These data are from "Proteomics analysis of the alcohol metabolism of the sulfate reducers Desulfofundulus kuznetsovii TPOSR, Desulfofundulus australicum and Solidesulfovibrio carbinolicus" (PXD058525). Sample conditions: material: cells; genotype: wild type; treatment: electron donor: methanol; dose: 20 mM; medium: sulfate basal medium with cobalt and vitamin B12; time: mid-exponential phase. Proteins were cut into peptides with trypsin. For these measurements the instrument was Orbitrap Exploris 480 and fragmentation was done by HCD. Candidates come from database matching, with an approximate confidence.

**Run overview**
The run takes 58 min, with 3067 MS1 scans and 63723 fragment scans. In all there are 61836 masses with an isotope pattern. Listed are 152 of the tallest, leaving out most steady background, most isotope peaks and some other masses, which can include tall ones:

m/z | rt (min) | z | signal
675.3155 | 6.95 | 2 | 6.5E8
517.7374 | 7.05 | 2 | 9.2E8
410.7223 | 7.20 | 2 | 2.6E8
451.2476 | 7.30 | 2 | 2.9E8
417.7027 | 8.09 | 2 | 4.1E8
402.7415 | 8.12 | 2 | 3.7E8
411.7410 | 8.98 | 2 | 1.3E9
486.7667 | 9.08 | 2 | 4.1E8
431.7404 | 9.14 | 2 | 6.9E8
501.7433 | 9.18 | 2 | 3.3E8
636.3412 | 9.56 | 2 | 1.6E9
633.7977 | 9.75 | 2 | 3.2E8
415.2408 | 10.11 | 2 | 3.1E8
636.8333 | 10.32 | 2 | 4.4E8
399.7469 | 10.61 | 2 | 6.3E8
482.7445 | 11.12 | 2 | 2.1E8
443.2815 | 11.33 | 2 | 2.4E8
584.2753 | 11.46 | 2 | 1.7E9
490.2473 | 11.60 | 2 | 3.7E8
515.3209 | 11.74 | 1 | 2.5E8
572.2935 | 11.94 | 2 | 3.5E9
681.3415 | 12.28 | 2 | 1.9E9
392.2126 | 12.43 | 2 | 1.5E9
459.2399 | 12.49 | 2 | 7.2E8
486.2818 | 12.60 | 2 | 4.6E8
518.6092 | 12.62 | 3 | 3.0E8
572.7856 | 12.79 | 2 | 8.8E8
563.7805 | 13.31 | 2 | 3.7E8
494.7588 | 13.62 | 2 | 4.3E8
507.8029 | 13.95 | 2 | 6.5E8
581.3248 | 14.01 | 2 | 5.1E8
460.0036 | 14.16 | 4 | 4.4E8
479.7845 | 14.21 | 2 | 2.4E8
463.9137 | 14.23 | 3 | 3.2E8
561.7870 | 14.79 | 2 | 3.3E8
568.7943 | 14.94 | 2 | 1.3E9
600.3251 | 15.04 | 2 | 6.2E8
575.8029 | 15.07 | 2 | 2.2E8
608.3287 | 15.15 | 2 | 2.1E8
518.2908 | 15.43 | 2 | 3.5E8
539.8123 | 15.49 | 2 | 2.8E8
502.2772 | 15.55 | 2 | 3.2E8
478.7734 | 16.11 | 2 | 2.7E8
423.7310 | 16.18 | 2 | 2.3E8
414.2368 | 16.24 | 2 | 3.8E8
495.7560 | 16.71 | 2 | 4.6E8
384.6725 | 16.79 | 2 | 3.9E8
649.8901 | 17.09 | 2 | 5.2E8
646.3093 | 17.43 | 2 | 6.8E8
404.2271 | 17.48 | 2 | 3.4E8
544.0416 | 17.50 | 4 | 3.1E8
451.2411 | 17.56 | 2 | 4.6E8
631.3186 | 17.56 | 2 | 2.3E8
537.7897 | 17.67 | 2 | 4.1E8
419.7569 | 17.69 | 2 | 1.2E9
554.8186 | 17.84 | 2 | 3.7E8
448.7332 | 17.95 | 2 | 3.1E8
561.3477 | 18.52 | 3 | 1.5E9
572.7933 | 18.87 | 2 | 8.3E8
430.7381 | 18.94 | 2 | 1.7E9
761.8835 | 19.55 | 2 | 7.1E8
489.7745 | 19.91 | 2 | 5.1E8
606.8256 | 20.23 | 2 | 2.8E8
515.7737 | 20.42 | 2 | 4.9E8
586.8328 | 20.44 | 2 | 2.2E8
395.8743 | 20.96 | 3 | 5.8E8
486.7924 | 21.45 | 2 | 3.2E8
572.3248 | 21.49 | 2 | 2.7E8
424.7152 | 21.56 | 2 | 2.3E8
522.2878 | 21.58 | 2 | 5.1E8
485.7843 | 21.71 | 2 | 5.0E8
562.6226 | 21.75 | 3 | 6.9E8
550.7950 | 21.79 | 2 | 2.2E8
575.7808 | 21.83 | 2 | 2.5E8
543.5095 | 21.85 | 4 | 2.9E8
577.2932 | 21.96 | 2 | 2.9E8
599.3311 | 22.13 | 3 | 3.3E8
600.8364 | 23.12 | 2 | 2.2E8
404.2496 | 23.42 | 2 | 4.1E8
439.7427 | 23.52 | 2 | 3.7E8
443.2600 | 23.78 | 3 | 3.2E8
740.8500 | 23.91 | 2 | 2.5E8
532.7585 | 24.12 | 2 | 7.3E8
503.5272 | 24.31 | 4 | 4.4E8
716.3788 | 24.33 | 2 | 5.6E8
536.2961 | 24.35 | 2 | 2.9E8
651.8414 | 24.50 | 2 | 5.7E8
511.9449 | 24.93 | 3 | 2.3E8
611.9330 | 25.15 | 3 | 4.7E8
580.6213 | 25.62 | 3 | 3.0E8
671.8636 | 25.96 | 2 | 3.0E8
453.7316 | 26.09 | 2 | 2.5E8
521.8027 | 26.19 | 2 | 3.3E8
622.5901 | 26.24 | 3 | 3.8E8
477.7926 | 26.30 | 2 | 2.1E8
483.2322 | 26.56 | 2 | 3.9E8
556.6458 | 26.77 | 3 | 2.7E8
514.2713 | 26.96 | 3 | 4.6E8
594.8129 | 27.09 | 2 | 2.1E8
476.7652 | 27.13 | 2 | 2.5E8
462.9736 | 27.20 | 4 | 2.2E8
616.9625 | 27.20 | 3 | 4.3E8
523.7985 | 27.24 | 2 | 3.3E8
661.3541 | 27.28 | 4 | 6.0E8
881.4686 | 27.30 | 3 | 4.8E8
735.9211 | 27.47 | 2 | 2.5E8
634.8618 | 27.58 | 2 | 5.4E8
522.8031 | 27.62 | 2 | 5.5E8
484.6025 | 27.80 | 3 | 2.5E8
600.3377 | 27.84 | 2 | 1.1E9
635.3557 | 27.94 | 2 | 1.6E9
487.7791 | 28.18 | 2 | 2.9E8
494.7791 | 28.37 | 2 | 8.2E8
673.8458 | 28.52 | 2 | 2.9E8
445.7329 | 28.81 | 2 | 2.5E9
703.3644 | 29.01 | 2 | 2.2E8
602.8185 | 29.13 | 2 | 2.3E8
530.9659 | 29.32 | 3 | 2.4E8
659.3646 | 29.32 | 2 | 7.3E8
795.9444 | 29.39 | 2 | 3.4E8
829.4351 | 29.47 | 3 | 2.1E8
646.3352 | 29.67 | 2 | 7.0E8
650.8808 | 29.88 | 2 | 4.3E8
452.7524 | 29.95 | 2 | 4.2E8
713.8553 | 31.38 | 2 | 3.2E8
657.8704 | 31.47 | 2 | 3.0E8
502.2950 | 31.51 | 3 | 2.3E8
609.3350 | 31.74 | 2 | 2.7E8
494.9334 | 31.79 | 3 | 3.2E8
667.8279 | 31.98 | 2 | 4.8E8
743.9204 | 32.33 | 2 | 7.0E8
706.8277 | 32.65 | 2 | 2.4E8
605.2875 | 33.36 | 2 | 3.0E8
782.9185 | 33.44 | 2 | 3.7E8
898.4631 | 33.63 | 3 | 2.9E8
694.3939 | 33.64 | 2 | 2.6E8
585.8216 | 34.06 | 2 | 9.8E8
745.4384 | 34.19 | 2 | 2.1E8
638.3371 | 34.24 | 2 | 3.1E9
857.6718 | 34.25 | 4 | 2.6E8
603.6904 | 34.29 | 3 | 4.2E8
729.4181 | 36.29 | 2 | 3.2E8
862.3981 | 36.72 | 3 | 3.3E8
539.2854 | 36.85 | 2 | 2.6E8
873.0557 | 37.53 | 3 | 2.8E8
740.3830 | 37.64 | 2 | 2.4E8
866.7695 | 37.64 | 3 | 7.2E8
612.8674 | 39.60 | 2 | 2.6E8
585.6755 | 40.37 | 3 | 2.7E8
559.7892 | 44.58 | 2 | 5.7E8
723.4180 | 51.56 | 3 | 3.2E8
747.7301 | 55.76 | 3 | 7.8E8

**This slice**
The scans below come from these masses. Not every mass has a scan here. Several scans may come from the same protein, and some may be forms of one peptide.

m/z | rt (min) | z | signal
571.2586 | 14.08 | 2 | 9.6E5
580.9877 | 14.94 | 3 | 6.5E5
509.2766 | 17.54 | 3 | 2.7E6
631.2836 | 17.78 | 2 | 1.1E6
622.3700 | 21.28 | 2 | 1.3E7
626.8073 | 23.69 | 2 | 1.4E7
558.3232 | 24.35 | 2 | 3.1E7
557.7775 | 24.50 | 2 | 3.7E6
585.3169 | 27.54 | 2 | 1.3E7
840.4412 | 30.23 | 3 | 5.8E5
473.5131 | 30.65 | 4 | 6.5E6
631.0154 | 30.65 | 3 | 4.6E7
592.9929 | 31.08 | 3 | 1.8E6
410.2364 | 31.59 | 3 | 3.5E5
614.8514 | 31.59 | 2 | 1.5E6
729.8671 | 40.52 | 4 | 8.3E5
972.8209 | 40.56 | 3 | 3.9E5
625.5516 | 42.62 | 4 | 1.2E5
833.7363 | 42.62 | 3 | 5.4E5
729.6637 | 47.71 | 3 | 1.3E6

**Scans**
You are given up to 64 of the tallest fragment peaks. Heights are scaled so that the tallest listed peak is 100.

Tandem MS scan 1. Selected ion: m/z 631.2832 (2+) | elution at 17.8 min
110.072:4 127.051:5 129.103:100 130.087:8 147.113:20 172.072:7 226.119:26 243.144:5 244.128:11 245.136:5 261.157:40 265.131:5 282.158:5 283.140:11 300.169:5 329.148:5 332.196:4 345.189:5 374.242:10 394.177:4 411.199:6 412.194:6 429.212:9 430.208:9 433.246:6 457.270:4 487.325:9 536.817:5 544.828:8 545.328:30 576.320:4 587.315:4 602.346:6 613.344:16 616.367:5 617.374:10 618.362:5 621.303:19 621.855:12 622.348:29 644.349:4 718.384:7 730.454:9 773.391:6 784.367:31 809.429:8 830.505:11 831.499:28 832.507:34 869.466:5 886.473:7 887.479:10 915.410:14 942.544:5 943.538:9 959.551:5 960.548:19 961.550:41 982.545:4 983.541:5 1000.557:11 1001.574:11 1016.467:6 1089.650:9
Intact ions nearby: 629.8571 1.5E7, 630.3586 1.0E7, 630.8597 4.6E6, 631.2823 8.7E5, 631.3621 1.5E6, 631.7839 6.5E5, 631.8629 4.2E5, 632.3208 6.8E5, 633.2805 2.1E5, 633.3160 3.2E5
Ranked matches:
1) GSTTMYGMTGAGK	98%
From: Dissimilatory sulfite reductase-asociated protein DsvD (C3Y92_18585, A0A4P6HPC2, Solidesulfovibrio carbinolicus)
Peak labels: 127.051: b(2)-18, 129.103: y(1)-18, 130.087: y(1)-17, 147.113: y(1), 329.148: b(4)-18, 332.196: y(4), 433.246: y(5), 621.303: y(7), 784.367: y(8), 915.410: y(9), 1016.467: y(10)

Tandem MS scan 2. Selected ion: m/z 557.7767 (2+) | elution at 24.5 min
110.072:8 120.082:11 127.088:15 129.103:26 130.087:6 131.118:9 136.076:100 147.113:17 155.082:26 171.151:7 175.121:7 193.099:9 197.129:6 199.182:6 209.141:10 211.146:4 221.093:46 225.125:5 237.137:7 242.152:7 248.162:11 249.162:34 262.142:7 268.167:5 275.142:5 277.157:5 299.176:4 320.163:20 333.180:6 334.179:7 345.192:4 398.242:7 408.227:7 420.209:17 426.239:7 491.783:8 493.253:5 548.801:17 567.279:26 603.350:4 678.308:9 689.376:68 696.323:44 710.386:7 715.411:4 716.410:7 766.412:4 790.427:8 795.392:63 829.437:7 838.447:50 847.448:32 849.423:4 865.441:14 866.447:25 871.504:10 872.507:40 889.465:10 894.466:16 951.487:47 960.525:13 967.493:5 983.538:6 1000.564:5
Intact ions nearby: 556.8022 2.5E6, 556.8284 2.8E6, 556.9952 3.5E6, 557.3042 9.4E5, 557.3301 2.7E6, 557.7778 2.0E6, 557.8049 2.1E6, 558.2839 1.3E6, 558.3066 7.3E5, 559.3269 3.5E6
Ranked matches:
1) YGVVEFSADK	99%
From: Glucose-1-phosphate thymidylyltransferase (rfbA, A0A4P6HIC6, Solidesulfovibrio carbinolicus)
Peak labels: 120.082: imm F, 129.103: y(1)-18, 130.087: y(1)-17, 136.076: imm Y, 147.113: y(1), 193.099: a(2), 221.093: b(2), 262.142: y(2), 275.142: y(5)-18^2, 320.163: b(3), 333.180: y(3), 420.209: y(4), 567.279: y(5), 678.308: y(6)-18, 696.323: y(6), 795.392: y(7), 894.466: y(8), 951.487: y(9)
Likely co-fragmented peptide: GPLGTPVGGGFR (2+), giving 155.082: b(2), 175.121: y(1), 268.167: b(3), 426.239: b(5), 493.253: y(5), 689.376: y(7), 790.427: y(8), 847.448: y(9), 960.525: y(10)

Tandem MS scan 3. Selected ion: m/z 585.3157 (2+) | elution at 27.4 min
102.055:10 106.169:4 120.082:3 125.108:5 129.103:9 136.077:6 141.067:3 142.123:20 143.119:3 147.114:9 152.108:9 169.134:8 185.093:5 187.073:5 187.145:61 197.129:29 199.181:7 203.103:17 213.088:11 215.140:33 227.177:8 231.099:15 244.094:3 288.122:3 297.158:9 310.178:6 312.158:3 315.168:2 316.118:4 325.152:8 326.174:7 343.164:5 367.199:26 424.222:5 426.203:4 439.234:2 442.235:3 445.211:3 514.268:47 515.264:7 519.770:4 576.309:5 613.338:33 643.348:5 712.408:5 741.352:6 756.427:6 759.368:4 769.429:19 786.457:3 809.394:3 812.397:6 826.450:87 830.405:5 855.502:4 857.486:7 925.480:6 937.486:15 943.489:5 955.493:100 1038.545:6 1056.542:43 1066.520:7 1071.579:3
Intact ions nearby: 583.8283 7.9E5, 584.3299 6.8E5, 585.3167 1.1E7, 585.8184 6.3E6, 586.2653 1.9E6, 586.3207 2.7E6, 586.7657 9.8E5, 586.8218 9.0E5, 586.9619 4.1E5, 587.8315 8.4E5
Ranked matches:
1) LTEGGVVFGYK	99%
From: Glucose-1-phosphate thymidylyltransferase (rfbA, A0A4P6HIC6, Solidesulfovibrio carbinolicus)
Peak labels: 102.055: imm E, 120.082: imm F, 129.103: y(1)-18, 136.077: imm Y, 147.114: y(1), 187.073: internal EG, 187.145: a(2), 197.129: b(2)-18, 203.103: internal TE-28, 213.088: internal TE-18, 215.140: b(2), 231.099: internal TE, 244.094: internal EGG, 288.122: internal TEG, 310.178: y(2), 326.174: b(3)-18, 343.164: internal EGGV, 367.199: y(3), 514.268: y(4), 519.770: y(10)-18^2, 576.309: p-18^2, 613.338: y(5), 712.408: y(6), 769.429: y(7), 826.450: y(8), 937.486: y(9)-18, 955.493: y(9), 1056.542: y(10)

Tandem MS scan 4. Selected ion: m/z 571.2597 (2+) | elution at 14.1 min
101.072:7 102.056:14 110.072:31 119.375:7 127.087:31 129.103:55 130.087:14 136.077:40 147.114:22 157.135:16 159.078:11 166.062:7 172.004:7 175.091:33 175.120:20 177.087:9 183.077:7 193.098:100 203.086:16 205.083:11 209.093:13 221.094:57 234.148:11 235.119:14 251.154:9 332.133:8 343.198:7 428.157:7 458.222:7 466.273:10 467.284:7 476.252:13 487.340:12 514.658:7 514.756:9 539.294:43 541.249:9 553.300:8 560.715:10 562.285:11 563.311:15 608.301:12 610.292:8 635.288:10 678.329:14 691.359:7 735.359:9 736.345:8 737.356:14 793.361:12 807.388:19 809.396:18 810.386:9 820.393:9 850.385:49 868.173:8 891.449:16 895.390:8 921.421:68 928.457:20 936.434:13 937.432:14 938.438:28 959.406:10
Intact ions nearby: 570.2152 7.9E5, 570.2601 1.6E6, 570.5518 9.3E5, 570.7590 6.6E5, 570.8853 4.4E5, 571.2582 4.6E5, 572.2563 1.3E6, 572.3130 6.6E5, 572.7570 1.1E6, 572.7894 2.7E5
Ranked matches:
1) GYAGDDSLESK	99%
From: Aldehyde ferredoxin oxidoreductase (C3Y92_06935, A0A4P6HIK9, Solidesulfovibrio carbinolicus)
Peak labels: 102.056: imm E, 129.103: y(1)-18, 130.087: y(1)-17, 136.077: imm Y, 147.114: y(1), 193.098: a(2), 203.086: b(2)-18, 221.094: b(2), 234.148: y(2), 563.311: y(5), 678.329: y(6), 793.361: y(7), 850.385: y(8), 921.421: y(9)

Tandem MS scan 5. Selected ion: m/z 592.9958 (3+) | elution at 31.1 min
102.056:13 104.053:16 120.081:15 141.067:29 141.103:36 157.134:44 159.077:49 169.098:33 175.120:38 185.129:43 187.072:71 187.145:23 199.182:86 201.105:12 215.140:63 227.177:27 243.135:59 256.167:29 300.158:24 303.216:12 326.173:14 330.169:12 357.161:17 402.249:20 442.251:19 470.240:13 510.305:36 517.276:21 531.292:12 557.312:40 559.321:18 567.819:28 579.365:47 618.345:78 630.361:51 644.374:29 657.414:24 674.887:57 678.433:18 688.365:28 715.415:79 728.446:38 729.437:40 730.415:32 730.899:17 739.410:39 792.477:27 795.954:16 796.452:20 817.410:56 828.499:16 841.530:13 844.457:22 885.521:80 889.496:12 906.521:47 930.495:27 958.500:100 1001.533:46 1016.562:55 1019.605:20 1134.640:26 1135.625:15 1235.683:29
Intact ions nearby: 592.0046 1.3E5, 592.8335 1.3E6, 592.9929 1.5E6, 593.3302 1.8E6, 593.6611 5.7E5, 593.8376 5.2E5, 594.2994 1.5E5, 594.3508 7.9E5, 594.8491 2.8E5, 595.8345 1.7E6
Ranked matches:
1) GELEITDLNNVYLKR	90%
From: Glucose-1-phosphate thymidylyltransferase (rfbA, A0A4P6HIC6, Solidesulfovibrio carbinolicus)
Peak labels: 102.056: imm E, 159.077: a(2), 175.120: y(1), 187.072: b(2), 300.158: b(3), 303.216: y(2), 330.169: internal ITD, 510.305: y(8)^2, 567.819: y(9)^2, 579.365: y(4), 618.345: y(10)^2, 674.887: y(11)^2, 678.433: y(5), 730.899: y(12)-17^2, 739.410: y(12)^2, 792.477: y(6), 795.954: y(13)^2, 796.452: y(13)^2 isotope, 889.496: y(7)-17, 906.521: y(7), 1019.605: y(8), 1134.640: y(9), 1235.683: y(10)

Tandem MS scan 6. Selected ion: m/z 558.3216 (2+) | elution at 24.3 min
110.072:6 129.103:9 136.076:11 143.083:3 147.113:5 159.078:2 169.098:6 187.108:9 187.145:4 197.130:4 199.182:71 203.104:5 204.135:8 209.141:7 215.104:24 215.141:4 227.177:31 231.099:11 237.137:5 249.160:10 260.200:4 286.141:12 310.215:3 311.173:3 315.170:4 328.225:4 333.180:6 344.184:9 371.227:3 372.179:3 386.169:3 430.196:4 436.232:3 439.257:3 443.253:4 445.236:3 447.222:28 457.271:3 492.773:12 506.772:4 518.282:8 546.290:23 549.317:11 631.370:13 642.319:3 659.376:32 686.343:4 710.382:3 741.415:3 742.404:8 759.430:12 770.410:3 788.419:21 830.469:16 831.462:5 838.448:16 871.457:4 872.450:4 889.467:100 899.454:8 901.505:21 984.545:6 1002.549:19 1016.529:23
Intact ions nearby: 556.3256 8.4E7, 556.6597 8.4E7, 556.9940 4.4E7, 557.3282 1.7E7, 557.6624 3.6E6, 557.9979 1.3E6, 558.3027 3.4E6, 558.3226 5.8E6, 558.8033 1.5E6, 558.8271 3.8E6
Ranked matches:
1) ILTELVNEGK	99%
From: Dissimilatory sulfite reductase-asociated protein DsvD (C3Y92_18585, A0A4P6HPC2, Solidesulfovibrio carbinolicus)
Peak labels: 129.103: y(1)-18, 147.113: y(1), 187.108: y(2)-17, 187.145: internal LT-28, 197.130: internal LT-18, 199.182: a(2), 203.104: internal TE-28, 204.135: y(2), 215.141: internal LT, 227.177: b(2), 231.099: internal TE, 310.215: b(3)-18, 315.170: y(3)-18, 328.225: b(3), 333.180: y(3), 344.184: internal LTE, 430.196: y(4)-17, 436.232: y(8)-18^2, 439.257: b(4)-18, 443.253: internal TELV, 445.236: y(8)^2, 447.222: y(4), 457.271: b(4), 492.773: y(9)-18^2, 546.290: y(5), 549.317: p-18^2, 659.376: y(6), 770.410: y(7)-18, 788.419: y(7), 871.457: y(8)-18, 889.467: y(8), 984.545: y(9)-18, 1002.549: y(9)

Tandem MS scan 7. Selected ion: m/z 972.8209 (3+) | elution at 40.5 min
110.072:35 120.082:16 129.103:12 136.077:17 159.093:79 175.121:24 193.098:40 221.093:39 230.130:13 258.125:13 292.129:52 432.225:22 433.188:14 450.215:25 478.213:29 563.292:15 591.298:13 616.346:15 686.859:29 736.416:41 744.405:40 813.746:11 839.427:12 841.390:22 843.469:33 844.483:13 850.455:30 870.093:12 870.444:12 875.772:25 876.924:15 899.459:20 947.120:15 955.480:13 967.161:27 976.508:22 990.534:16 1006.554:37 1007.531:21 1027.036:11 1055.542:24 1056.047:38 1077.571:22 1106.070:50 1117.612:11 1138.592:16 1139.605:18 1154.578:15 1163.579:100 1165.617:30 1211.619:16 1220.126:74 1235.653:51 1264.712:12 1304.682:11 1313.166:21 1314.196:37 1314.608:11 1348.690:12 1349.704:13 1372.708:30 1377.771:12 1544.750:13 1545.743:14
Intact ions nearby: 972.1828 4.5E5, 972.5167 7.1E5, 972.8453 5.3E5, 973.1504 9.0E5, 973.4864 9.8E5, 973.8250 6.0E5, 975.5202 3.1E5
Ranked matches:
1) GYAWLDTGTHESLLHASSFVQAIQER	99%
From: Glucose-1-phosphate thymidylyltransferase (rfbA, A0A4P6HIC6, Solidesulfovibrio carbinolicus)
Peak labels: 110.072: imm H, 120.082: imm F, 136.077: imm Y, 159.093: imm W, 175.121: y(1), 193.098: a(2), 221.093: b(2), 230.130: internal AW-28, 258.125: internal AW, 292.129: b(3), 432.225: y(3), 450.215: a(4), 478.213: b(4), 591.298: b(5), 616.346: y(5), 686.859: y(12)^2, 744.405: y(6), 843.469: y(7), 876.924: b(16)^2, 899.459: y(16)-17^2, 967.161: p-17^3, 976.508: y(17)^2, 990.534: y(8), 1027.036: y(18)^2, 1055.542: y(19)^2, 1056.047: y(19)^2 isotope, 1077.571: y(9), 1106.070: y(20)^2, 1154.578: y(21)-18^2, 1163.579: y(21)^2, 1211.619: y(22)-17^2, 1220.126: y(22)^2, 1235.653: y(11), 1313.166: y(23)^2, 1348.690: y(24)^2, 1372.708: y(12), 1544.750: b(14), 1545.743: b(14) isotope

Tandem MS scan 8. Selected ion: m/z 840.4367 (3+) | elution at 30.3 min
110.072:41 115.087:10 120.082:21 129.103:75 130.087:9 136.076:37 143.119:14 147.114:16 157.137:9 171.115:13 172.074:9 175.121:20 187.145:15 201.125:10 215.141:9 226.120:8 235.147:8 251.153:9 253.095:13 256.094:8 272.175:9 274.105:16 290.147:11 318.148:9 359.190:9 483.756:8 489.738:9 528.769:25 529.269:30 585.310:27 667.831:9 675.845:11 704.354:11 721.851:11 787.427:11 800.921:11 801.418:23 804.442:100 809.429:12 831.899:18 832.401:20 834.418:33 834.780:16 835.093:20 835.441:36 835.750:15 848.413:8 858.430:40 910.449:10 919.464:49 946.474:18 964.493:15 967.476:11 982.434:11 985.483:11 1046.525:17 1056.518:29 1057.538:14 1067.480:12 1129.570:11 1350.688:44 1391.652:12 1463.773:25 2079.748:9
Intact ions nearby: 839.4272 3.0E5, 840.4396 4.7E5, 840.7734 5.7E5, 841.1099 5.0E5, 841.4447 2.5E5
Ranked matches:
1) WGAARPPVEITGDIHDPNSIAFR	90%
From: Aldehyde ferredoxin oxidoreductase (C3Y92_06935, A0A4P6HIK9, Solidesulfovibrio carbinolicus)
Peak labels: 110.072: imm H, 120.082: imm F, 175.121: y(1), 187.145: internal IT-28, 201.125: internal SI, 215.141: internal IT, 251.153: internal IH, 253.095: internal HD, 256.094: internal TGD-18, 274.105: internal TGD, 528.769: y(9)^2, 529.269: y(9)^2 isotope, 585.310: y(10)^2, 675.845: b(13)^2, 721.851: y(13)^2, 800.921: b(15)^2, 804.442: y(7), 834.418: p-18^3, 858.430: b(16)^2, 919.464: y(8), 946.474: b(9)-18, 964.493: b(9), 1056.518: y(9), 1129.570: y(21)-18^2, 1350.688: b(13), 1463.773: b(14)

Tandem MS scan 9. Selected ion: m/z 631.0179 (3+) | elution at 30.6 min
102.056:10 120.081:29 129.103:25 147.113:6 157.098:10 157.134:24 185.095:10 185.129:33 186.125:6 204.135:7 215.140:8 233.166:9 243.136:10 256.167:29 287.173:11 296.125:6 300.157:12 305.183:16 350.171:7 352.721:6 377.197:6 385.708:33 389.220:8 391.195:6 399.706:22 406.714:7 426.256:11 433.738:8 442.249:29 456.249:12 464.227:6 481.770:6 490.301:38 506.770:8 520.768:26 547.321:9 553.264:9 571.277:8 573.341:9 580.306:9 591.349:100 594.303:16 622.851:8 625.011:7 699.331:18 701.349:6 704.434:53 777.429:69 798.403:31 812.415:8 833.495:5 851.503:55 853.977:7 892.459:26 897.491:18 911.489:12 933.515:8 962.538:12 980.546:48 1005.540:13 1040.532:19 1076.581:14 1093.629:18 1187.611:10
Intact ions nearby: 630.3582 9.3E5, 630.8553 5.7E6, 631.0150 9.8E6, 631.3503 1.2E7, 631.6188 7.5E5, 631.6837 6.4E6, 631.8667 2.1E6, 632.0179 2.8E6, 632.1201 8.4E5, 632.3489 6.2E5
Ranked matches:
1) PSEKEQVLEFLTGKTGK	99%
From: Dissimilatory sulfite reductase-asociated protein DsvD (C3Y92_18585, A0A4P6HPC2, Solidesulfovibrio carbinolicus)
Peak labels: 102.056: imm E, 120.081: imm F, 129.103: y(1)-18, 147.113: y(1), 157.098: a(2), 185.095: b(2), 186.125: y(2)-18, 204.135: y(2), 215.140: internal LT, 243.136: internal LE, 287.173: y(3)-18, 296.125: b(3)-18, 305.183: y(3), 350.171: b(6)^2, 352.721: y(7)^2, 391.195: b(7)-17^2, 399.706: b(7)^2, 426.256: y(8)^2, 456.249: b(8)^2, 481.770: y(9)-18^2, 490.301: y(5), 520.768: b(9)^2, 547.321: y(10)^2, 553.264: b(5)-18, 571.277: b(5), 573.341: y(6)-18, 591.349: y(6), 594.303: b(10)^2, 625.011: p-18^3, 699.331: b(6), 704.434: y(7), 798.403: b(7), 833.495: y(8)-18, 851.503: y(8), 853.977: y(15)^2, 897.491: y(16)^2, 911.489: b(8), 962.538: y(9)-18, 980.546: y(9), 1040.532: b(9), 1093.629: y(10), 1187.611: b(10)
Likely co-fragmented peptide: ALALDPSYALAR (2+), giving 185.129: b(2), 256.167: b(3), 777.429: y(7), 892.459: y(8), 1005.540: y(9), 1076.581: y(10)

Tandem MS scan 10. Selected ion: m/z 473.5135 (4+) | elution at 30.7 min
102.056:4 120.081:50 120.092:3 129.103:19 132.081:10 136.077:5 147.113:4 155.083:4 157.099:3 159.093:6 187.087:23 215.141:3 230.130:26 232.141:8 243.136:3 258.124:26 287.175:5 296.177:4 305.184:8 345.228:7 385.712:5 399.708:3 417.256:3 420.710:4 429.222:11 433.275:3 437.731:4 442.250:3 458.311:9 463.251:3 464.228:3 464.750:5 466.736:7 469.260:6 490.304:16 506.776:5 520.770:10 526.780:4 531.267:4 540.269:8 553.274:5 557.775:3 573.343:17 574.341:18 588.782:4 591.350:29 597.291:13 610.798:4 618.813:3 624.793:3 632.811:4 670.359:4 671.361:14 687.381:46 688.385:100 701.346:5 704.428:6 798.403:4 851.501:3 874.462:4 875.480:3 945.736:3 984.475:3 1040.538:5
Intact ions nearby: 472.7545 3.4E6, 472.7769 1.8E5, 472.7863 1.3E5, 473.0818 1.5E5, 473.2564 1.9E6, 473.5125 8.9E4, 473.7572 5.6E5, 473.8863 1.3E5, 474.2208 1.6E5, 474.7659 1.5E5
The same neutral mass as scan 9, in a different charge state and at about the same time. Shared peaks include scan 9's b(9), b(9)^2, y(1), y(3), y(5), y(6), y(7) and y(8).
Ranked matches:
1) PSEKEQVLEFLTGKTGK	99%
From: Dissimilatory sulfite reductase-asociated protein DsvD (C3Y92_18585, A0A4P6HPC2, Solidesulfovibrio carbinolicus)
Peak labels: 102.056: imm E, 120.081: imm F, 129.103: y(1)-18, 147.113: y(1), 157.099: a(2), 287.175: y(3)-18, 296.177: y(6)^2, 305.184: y(3), 399.708: b(7)^2, 417.256: y(8)-18^2, 433.275: y(4), 469.260: p-17^4, 490.304: y(5), 520.770: b(9)^2, 553.274: b(5)-18, 573.343: y(6)-18, 591.350: y(6), 704.428: y(7), 798.403: b(7), 851.501: y(8), 1040.538: b(9)

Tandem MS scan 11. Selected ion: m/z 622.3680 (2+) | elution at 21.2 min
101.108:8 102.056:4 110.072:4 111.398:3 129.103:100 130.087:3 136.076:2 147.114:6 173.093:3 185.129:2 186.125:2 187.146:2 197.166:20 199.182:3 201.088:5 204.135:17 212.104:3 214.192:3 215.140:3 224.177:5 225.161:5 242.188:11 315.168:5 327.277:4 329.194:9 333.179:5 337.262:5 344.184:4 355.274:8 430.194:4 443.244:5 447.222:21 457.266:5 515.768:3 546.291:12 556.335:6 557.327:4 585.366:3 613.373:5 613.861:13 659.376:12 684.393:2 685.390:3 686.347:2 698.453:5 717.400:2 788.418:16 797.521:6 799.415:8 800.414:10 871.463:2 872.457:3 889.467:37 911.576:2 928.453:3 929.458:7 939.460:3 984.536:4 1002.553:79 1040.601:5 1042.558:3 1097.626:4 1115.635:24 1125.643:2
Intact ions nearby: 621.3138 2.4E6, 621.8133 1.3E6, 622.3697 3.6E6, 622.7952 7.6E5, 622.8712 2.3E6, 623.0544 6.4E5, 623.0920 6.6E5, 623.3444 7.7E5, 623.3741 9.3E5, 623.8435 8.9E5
Relative to scan 6, the neutral mass is about 128.09 Da heavier. The peaks in common include scan 6's y(2), y(3), y(4), y(5), y(6), y(7), y(8) and y(9). Shifted by that mass: scan 6's b(2) to 355.274 (b(3) here), b(4) to 585.366 (b(5) here).
Ranked matches:
1) KILTELVNEGK	99%
From: Dissimilatory sulfite reductase-asociated protein DsvD (C3Y92_18585, A0A4P6HPC2, Solidesulfovibrio carbinolicus)
Peak labels: 101.108: a(1), 102.056: imm E, 129.103: y(1)-18, 130.087: y(1)-17, 147.114: y(1), 186.125: y(2)-18, 187.146: internal LT-28, 204.135: y(2), 214.192: a(2), 215.140: internal LT, 224.177: b(2)-18, 225.161: b(2)-17, 242.188: b(2), 315.168: y(3)-18, 327.277: a(3), 333.179: y(3), 337.262: b(3)-18, 344.184: internal LTE, 355.274: b(3), 430.194: y(4)-17, 447.222: y(4), 457.266: internal ILTE, 546.291: y(5), 585.366: b(5), 613.861: p-17^2, 659.376: y(6), 698.453: b(6), 788.418: y(7), 797.521: b(7), 871.463: y(8)-18, 889.467: y(8), 984.536: y(9)-18, 1002.553: y(9), 1040.601: b(9), 1097.626: b(10), 1115.635: y(10)

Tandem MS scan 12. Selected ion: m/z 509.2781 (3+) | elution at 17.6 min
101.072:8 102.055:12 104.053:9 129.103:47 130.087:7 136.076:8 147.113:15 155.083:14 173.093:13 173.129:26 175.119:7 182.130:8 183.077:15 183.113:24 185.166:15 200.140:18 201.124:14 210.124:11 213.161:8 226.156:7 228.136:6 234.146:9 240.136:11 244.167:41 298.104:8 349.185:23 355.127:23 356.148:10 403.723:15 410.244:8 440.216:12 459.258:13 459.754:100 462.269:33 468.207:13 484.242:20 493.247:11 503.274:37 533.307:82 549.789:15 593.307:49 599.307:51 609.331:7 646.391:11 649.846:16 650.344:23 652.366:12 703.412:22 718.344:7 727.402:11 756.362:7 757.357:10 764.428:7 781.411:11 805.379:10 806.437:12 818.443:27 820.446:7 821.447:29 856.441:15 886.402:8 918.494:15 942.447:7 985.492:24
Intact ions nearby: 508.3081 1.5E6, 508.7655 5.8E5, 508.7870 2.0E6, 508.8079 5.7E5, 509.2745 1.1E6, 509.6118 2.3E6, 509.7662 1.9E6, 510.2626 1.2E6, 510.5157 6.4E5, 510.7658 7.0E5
Ranked matches:
1) QVISIEEKPEEPK	99%
From: Glucose-1-phosphate thymidylyltransferase (rfbA, A0A4P6HIC6, Solidesulfovibrio carbinolicus)
Peak labels: 101.072: a(1), 102.055: imm E, 129.103: y(1)-18, 130.087: y(1)-17, 147.113: y(1), 200.140: a(2), 210.124: b(2)-18, 226.156: y(2)-18, 228.136: b(2), 244.167: y(2), 356.148: internal PEE, 410.244: b(4)-18, 484.242: y(4)-18, 493.247: y(8)^2, 503.274: p-18^3, 549.789: y(9)^2, 593.307: y(10)^2, 599.307: y(5), 649.846: y(11)^2, 650.344: y(11)^2 isotope, 652.366: b(6)-18, 727.402: y(6), 781.411: b(7)-18, 856.441: y(7), 985.492: y(8)
Likely co-fragmented peptide: EADGLALSSR (2+), giving 175.119: y(1), 349.185: y(3), 462.269: y(4), 533.307: y(5), 646.391: y(6), 703.412: y(7), 818.443: y(8)

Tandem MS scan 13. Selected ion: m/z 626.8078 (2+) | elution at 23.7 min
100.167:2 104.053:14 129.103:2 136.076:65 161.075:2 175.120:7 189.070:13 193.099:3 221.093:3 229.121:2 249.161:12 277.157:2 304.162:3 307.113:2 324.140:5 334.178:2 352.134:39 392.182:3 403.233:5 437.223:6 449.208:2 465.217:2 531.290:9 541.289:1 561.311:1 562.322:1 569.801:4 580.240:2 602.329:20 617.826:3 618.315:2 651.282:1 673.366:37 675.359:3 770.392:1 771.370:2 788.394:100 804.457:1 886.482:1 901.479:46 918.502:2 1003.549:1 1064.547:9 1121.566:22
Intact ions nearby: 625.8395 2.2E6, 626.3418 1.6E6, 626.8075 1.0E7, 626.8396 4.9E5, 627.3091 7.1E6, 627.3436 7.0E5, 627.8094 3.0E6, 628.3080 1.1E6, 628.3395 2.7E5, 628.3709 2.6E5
Ranked matches:
1) MGYIDAAQVER	99%
From: Glucose-1-phosphate thymidylyltransferase (rfbA, A0A4P6HIC6, Solidesulfovibrio carbinolicus)
Peak labels: 104.053: imm M, 136.076: imm Y, 161.075: a(2), 175.120: y(1), 189.070: b(2), 193.099: internal GY-28, 221.093: internal GY, 229.121: internal ID, 249.161: internal YI-28, 277.157: internal YI, 304.162: y(2), 324.140: a(3), 334.178: internal GYI, 352.134: b(3), 392.182: internal YID, 403.233: y(3), 437.223: a(4), 449.208: internal GYID, 465.217: b(4), 531.290: y(4), 602.329: y(5), 651.282: b(6), 673.366: y(6), 771.370: y(7)-17, 788.394: y(7), 901.479: y(8), 1064.547: y(9), 1121.566: y(10)

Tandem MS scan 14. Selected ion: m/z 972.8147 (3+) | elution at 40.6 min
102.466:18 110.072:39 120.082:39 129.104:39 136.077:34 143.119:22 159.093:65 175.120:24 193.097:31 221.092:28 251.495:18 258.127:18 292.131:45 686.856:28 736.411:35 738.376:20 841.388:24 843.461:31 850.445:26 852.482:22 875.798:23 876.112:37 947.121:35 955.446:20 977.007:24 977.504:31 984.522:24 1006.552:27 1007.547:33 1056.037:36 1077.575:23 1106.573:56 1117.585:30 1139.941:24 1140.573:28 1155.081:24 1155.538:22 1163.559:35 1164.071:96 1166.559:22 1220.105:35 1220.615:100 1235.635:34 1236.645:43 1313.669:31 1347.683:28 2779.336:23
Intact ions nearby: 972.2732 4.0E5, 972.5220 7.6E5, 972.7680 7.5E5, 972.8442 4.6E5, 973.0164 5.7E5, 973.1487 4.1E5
The same precursor as scan 7 and at about the same time. The peaks in common include that scan's b(3), y(1), y(7), y(9), y(11), y(12)^2, y(21)^2 and y(22)^2.
Ranked matches:
1) GYAWLDTGTHESLLHASSFVQAIQER	90%
From: Glucose-1-phosphate thymidylyltransferase (rfbA, A0A4P6HIC6, Solidesulfovibrio carbinolicus)
Peak labels: 110.072: imm H, 120.082: imm F, 136.077: imm Y, 159.093: imm W, 175.120: y(1), 193.097: a(2), 221.092: b(2), 292.131: b(3), 686.856: y(12)^2, 841.388: b(15)^2, 843.461: y(7), 1077.575: y(9), 1155.081: y(21)-17^2, 1163.559: y(21)^2, 1220.105: y(22)^2, 1220.615: y(22)^2 isotope, 1235.635: y(11), 1236.645: y(11) isotope

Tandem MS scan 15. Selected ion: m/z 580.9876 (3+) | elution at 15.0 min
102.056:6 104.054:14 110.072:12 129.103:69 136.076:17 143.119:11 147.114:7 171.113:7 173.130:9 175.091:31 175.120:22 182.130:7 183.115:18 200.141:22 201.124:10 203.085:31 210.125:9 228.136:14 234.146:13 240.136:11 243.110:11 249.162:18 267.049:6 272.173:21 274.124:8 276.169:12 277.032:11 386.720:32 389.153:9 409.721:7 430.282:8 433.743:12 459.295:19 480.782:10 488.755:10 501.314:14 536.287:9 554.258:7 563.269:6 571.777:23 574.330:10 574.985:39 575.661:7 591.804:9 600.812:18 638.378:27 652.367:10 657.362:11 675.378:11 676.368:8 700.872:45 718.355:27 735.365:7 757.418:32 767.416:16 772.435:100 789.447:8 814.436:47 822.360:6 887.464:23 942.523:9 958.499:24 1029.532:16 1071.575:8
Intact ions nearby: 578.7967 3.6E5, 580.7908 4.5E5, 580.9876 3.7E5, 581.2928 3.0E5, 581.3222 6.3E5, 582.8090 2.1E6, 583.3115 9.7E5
Compared with scan 12, the neutral mass is about 215.13 Da heavier. Shared peaks include scan 12's b(2) and y(1). Moved by the same mass, divided by the ion's charge: that scan's y(2) to 459.295 (y(4) here), y(5) to 814.436 (y(7) here), y(6) to 942.523 (y(8) here), y(7) to 1071.575 (y(9) here), y(8)^2 to 600.812 (y(10)^2 here).
Ranked matches:
1) QVISIEEKPEEPKSK	99%
From: Glucose-1-phosphate thymidylyltransferase (rfbA, A0A4P6HIC6, Solidesulfovibrio carbinolicus)
Peak labels: 102.056: imm E, 129.103: y(1)-18, 147.114: y(1), 200.141: a(2), 210.125: b(2)-18, 228.136: b(2), 234.146: y(2), 459.295: y(4), 536.287: y(9)^2, 574.985: p-18^3, 591.804: y(10)-18^2, 600.812: y(10)^2, 652.367: b(6)-18, 657.362: y(11)^2, 700.872: y(12)^2, 757.418: y(13)^2, 814.436: y(7), 942.523: y(8), 1071.575: y(9)

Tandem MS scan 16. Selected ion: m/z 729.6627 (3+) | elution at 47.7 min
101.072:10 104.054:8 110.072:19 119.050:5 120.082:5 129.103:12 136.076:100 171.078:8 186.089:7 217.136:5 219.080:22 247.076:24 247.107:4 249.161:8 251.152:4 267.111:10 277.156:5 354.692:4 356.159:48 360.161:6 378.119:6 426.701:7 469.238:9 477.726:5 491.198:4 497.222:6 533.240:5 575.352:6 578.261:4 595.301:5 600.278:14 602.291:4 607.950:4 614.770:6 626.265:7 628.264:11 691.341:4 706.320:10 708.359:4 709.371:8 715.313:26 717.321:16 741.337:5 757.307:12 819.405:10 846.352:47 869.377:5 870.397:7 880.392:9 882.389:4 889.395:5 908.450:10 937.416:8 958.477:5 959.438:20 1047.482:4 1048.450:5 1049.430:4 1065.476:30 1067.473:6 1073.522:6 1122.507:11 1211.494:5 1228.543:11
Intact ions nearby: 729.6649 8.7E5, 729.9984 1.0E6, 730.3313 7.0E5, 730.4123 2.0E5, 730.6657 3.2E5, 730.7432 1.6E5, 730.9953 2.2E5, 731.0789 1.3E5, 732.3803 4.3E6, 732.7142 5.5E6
Ranked matches:
1) DMLKNDYGQYLMDMIHEA	99%
From: Glucose-1-phosphate thymidylyltransferase (rfbA, A0A4P6HIC6, Solidesulfovibrio carbinolicus)
Peak labels: 101.072: imm Q, 104.054: imm M, 110.072: imm H, 136.076: imm Y, 186.089: internal GQ, 219.080: a(2), 247.076: b(2), 249.161: internal YL-28, 251.152: internal IH, 267.111: internal HE, 277.156: internal YL, 356.159: y(3), 360.161: b(3), 378.119: internal MDM, 469.238: y(4), 497.222: internal DMIH, 533.240: b(9)^2, 600.278: y(5), 614.770: b(10)^2, 715.313: y(6), 717.321: b(6), 846.352: y(7), 880.392: b(7), 937.416: b(8), 959.438: y(8), 1048.450: b(9)-17, 1065.476: b(9), 1122.507: y(9), 1228.543: b(10)

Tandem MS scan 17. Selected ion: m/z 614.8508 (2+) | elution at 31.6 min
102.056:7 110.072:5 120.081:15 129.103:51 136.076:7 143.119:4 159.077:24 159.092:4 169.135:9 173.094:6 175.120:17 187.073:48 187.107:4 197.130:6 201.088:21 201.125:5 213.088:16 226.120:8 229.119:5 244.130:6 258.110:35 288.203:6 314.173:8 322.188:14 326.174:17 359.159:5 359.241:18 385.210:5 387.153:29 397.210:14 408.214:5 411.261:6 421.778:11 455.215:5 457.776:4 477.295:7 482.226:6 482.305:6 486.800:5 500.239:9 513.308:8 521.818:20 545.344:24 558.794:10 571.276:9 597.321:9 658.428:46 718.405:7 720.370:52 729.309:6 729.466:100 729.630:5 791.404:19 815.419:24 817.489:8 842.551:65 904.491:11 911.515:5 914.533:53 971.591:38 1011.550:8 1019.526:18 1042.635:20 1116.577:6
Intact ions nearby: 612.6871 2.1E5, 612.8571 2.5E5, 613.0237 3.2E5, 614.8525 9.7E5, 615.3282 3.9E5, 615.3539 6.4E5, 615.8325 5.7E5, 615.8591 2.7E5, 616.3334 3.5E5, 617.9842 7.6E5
Ranked matches:
1) ADKPVWLMIR	90%
From: Aldehyde ferredoxin oxidoreductase (C3Y92_06935, A0A4P6HIK9, Solidesulfovibrio carbinolicus)
Peak labels: 159.077: a(2), 159.092: imm W, 175.120: y(1), 187.073: b(2), 288.203: y(2), 397.210: b(7)-17^2, 457.776: y(7)^2, 513.308: y(8)-17^2, 521.818: y(8)^2, 718.405: y(5), 817.489: y(6), 914.533: y(7), 1042.635: y(8)
Likely co-fragmented peptide: IPDLAPSVDFR (2+), giving 322.188: y(2), 326.174: b(3), 720.370: y(6), 791.404: y(7), 904.491: y(8), 1019.526: y(9), 1116.577: y(10)

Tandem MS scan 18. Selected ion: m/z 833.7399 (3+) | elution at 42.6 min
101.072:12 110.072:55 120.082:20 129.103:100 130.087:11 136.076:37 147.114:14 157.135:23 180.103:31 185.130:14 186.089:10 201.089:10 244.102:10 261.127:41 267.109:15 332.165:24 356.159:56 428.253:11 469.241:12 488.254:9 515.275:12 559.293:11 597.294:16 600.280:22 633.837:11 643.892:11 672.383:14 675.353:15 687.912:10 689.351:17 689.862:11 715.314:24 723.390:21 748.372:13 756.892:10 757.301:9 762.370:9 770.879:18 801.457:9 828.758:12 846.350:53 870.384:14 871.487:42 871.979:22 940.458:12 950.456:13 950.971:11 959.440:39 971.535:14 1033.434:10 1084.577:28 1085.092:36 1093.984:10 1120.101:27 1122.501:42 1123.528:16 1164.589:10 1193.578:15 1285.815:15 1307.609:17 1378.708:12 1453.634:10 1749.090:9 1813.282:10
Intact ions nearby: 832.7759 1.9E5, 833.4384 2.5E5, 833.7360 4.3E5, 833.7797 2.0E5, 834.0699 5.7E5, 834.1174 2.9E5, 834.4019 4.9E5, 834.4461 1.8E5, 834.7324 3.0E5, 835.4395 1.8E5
Against scan 16, this peptide measures about 312.23 Da heavier. The peaks in common include that scan's y(3), y(4), y(5), y(6), y(7), y(8) and y(9). Shifted by that mass, divided by the ion's charge: that scan's b(3) to 672.383 (b(6) here), b(9)^2 to 689.351 (b(12)^2 here), b(10)^2 to 770.879 (b(13)^2 here).
Ranked matches:
1) LAKDMLKNDYGQYLMDMIHEA	90%
From: Glucose-1-phosphate thymidylyltransferase (rfbA, A0A4P6HIC6, Solidesulfovibrio carbinolicus)
Peak labels: 101.072: imm Q, 110.072: imm H, 136.076: imm Y, 157.135: a(2), 185.130: b(2), 186.089: internal GQ, 201.089: y(2)-18, 267.109: internal HE, 356.159: y(3), 428.253: b(4), 469.241: y(4), 488.254: internal KDML, 515.275: b(9)^2, 559.293: b(5), 600.280: y(5), 672.383: b(6), 689.351: b(12)^2, 715.314: y(6), 762.370: b(13)-17^2, 770.879: b(13)^2, 846.350: y(7), 950.456: b(16)^2, 959.440: y(8), 1093.984: y(18)^2, 1122.501: y(9), 1453.634: y(12)-17

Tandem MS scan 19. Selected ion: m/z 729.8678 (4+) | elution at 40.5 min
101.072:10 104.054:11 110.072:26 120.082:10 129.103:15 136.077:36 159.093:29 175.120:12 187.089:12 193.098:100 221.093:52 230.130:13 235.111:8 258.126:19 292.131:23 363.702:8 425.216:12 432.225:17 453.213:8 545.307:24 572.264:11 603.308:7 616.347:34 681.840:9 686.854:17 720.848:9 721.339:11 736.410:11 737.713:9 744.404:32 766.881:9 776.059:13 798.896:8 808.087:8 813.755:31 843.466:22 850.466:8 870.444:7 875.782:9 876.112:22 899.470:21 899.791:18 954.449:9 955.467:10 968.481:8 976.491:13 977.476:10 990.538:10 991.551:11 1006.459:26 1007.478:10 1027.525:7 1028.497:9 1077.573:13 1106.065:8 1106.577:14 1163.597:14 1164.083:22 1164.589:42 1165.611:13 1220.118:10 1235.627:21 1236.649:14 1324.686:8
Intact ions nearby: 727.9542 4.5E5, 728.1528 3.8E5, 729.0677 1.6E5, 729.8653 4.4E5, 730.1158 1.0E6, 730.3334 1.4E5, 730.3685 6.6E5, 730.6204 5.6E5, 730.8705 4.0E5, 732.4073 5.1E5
The same neutral mass as scan 7, at another charge and at about the same time. Recurring here: scan 7's y(8), y(9), y(11), y(12)^2, y(17)^2, y(20)^2, y(21)^2 and y(22)^2.
Ranked matches:
1) GYAWLDTGTHESLLHASSFVQAIQER	99%
From: Glucose-1-phosphate thymidylyltransferase (rfbA, A0A4P6HIC6, Solidesulfovibrio carbinolicus)
Peak labels: 101.072: imm Q, 110.072: imm H, 120.082: imm F, 136.077: imm Y, 159.093: imm W, 175.120: y(1), 193.098: a(2), 221.093: b(2), 230.130: internal AW-28, 235.111: internal YA, 258.126: internal AW, 292.131: b(3), 363.702: y(6)-18^2, 432.225: y(3), 545.307: y(4), 616.347: y(5), 686.854: y(12)^2, 737.713: y(20)^3, 744.404: y(6), 776.059: y(21)^3, 813.755: y(22)^3, 843.466: y(7), 875.782: y(23)^3, 876.112: y(23)^3 isotope, 899.470: y(24)^3, 976.491: y(17)^2, 990.538: y(8), 1028.497: b(19)-18^2, 1077.573: y(9), 1106.065: y(20)^2, 1163.597: y(21)^2, 1164.589: y(10), 1220.118: y(22)^2, 1235.627: y(11)

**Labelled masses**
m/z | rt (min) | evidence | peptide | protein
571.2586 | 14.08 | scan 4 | GYAGDDSLESK | Aldehyde ferredoxin oxidoreductase (A0A4P6HIK9)
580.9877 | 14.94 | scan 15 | QVISIEEKPEEPKSK | rfbA
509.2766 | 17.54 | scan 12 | QVISIEEKPEEPK | rfbA
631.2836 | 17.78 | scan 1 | GSTTMYGMTGAGK | Dissimilatory sulfite reductase-asociated protein DsvD (A0A4P6HPC2)
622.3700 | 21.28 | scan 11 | KILTELVNEGK | Dissimilatory sulfite reductase-asociated protein DsvD (A0A4P6HPC2)
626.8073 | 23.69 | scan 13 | MGYIDAAQVER | rfbA
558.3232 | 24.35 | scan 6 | ILTELVNEGK | Dissimilatory sulfite reductase-asociated protein DsvD (A0A4P6HPC2)
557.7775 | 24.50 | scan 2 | YGVVEFSADK | rfbA
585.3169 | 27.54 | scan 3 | LTEGGVVFGYK | rfbA
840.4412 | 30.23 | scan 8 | WGAARPPVEITGDIHDPNSIAFR | Aldehyde ferredoxin oxidoreductase (A0A4P6HIK9)
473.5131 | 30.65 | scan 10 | PSEKEQVLEFLTGKTGK | Dissimilatory sulfite reductase-asociated protein DsvD (A0A4P6HPC2)
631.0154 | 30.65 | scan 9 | PSEKEQVLEFLTGKTGK | Dissimilatory sulfite reductase-asociated protein DsvD (A0A4P6HPC2)
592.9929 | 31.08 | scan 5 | GELEITDLNNVYLKR | rfbA
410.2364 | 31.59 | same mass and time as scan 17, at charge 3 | ADKPVWLMIR | Aldehyde ferredoxin oxidoreductase (A0A4P6HIK9)
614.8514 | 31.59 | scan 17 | ADKPVWLMIR | Aldehyde ferredoxin oxidoreductase (A0A4P6HIK9)
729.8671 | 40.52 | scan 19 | GYAWLDTGTHESLLHASSFVQAIQER | rfbA
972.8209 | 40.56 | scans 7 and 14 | GYAWLDTGTHESLLHASSFVQAIQER | rfbA
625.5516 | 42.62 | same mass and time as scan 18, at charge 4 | LAKDMLKNDYGQYLMDMIHEA | rfbA
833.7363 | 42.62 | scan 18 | LAKDMLKNDYGQYLMDMIHEA | rfbA
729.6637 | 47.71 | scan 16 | DMLKNDYGQYLMDMIHEA | rfbA

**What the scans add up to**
- Scans 1, 6, 9, 10 and 11: 4 peptides of Dissimilatory sulfite reductase-asociated protein DsvD (C3Y92_18585, A0A4P6HPC2, Solidesulfovibrio carbinolicus). These scans cover residues 2-18, 40-50 and 57-69 of its 75 residues.
- Scans 2, 3, 5, 7, 12, 13, 14, 15, 16, 18 and 19: 9 peptides of Glucose-1-phosphate thymidylyltransferase (rfbA, A0A4P6HIC6, Solidesulfovibrio carbinolicus). These scans cover residues 126-136, 143-167, 193-207, 218-243 and 258-289 of its 289 residues.
- Scans 4, 8 and 17: 3 peptides of Aldehyde ferredoxin oxidoreductase (C3Y92_06935, A0A4P6HIK9, Solidesulfovibrio carbinolicus). These scans cover residues 122-131, 265-287 and 575-585 of its 705 residues.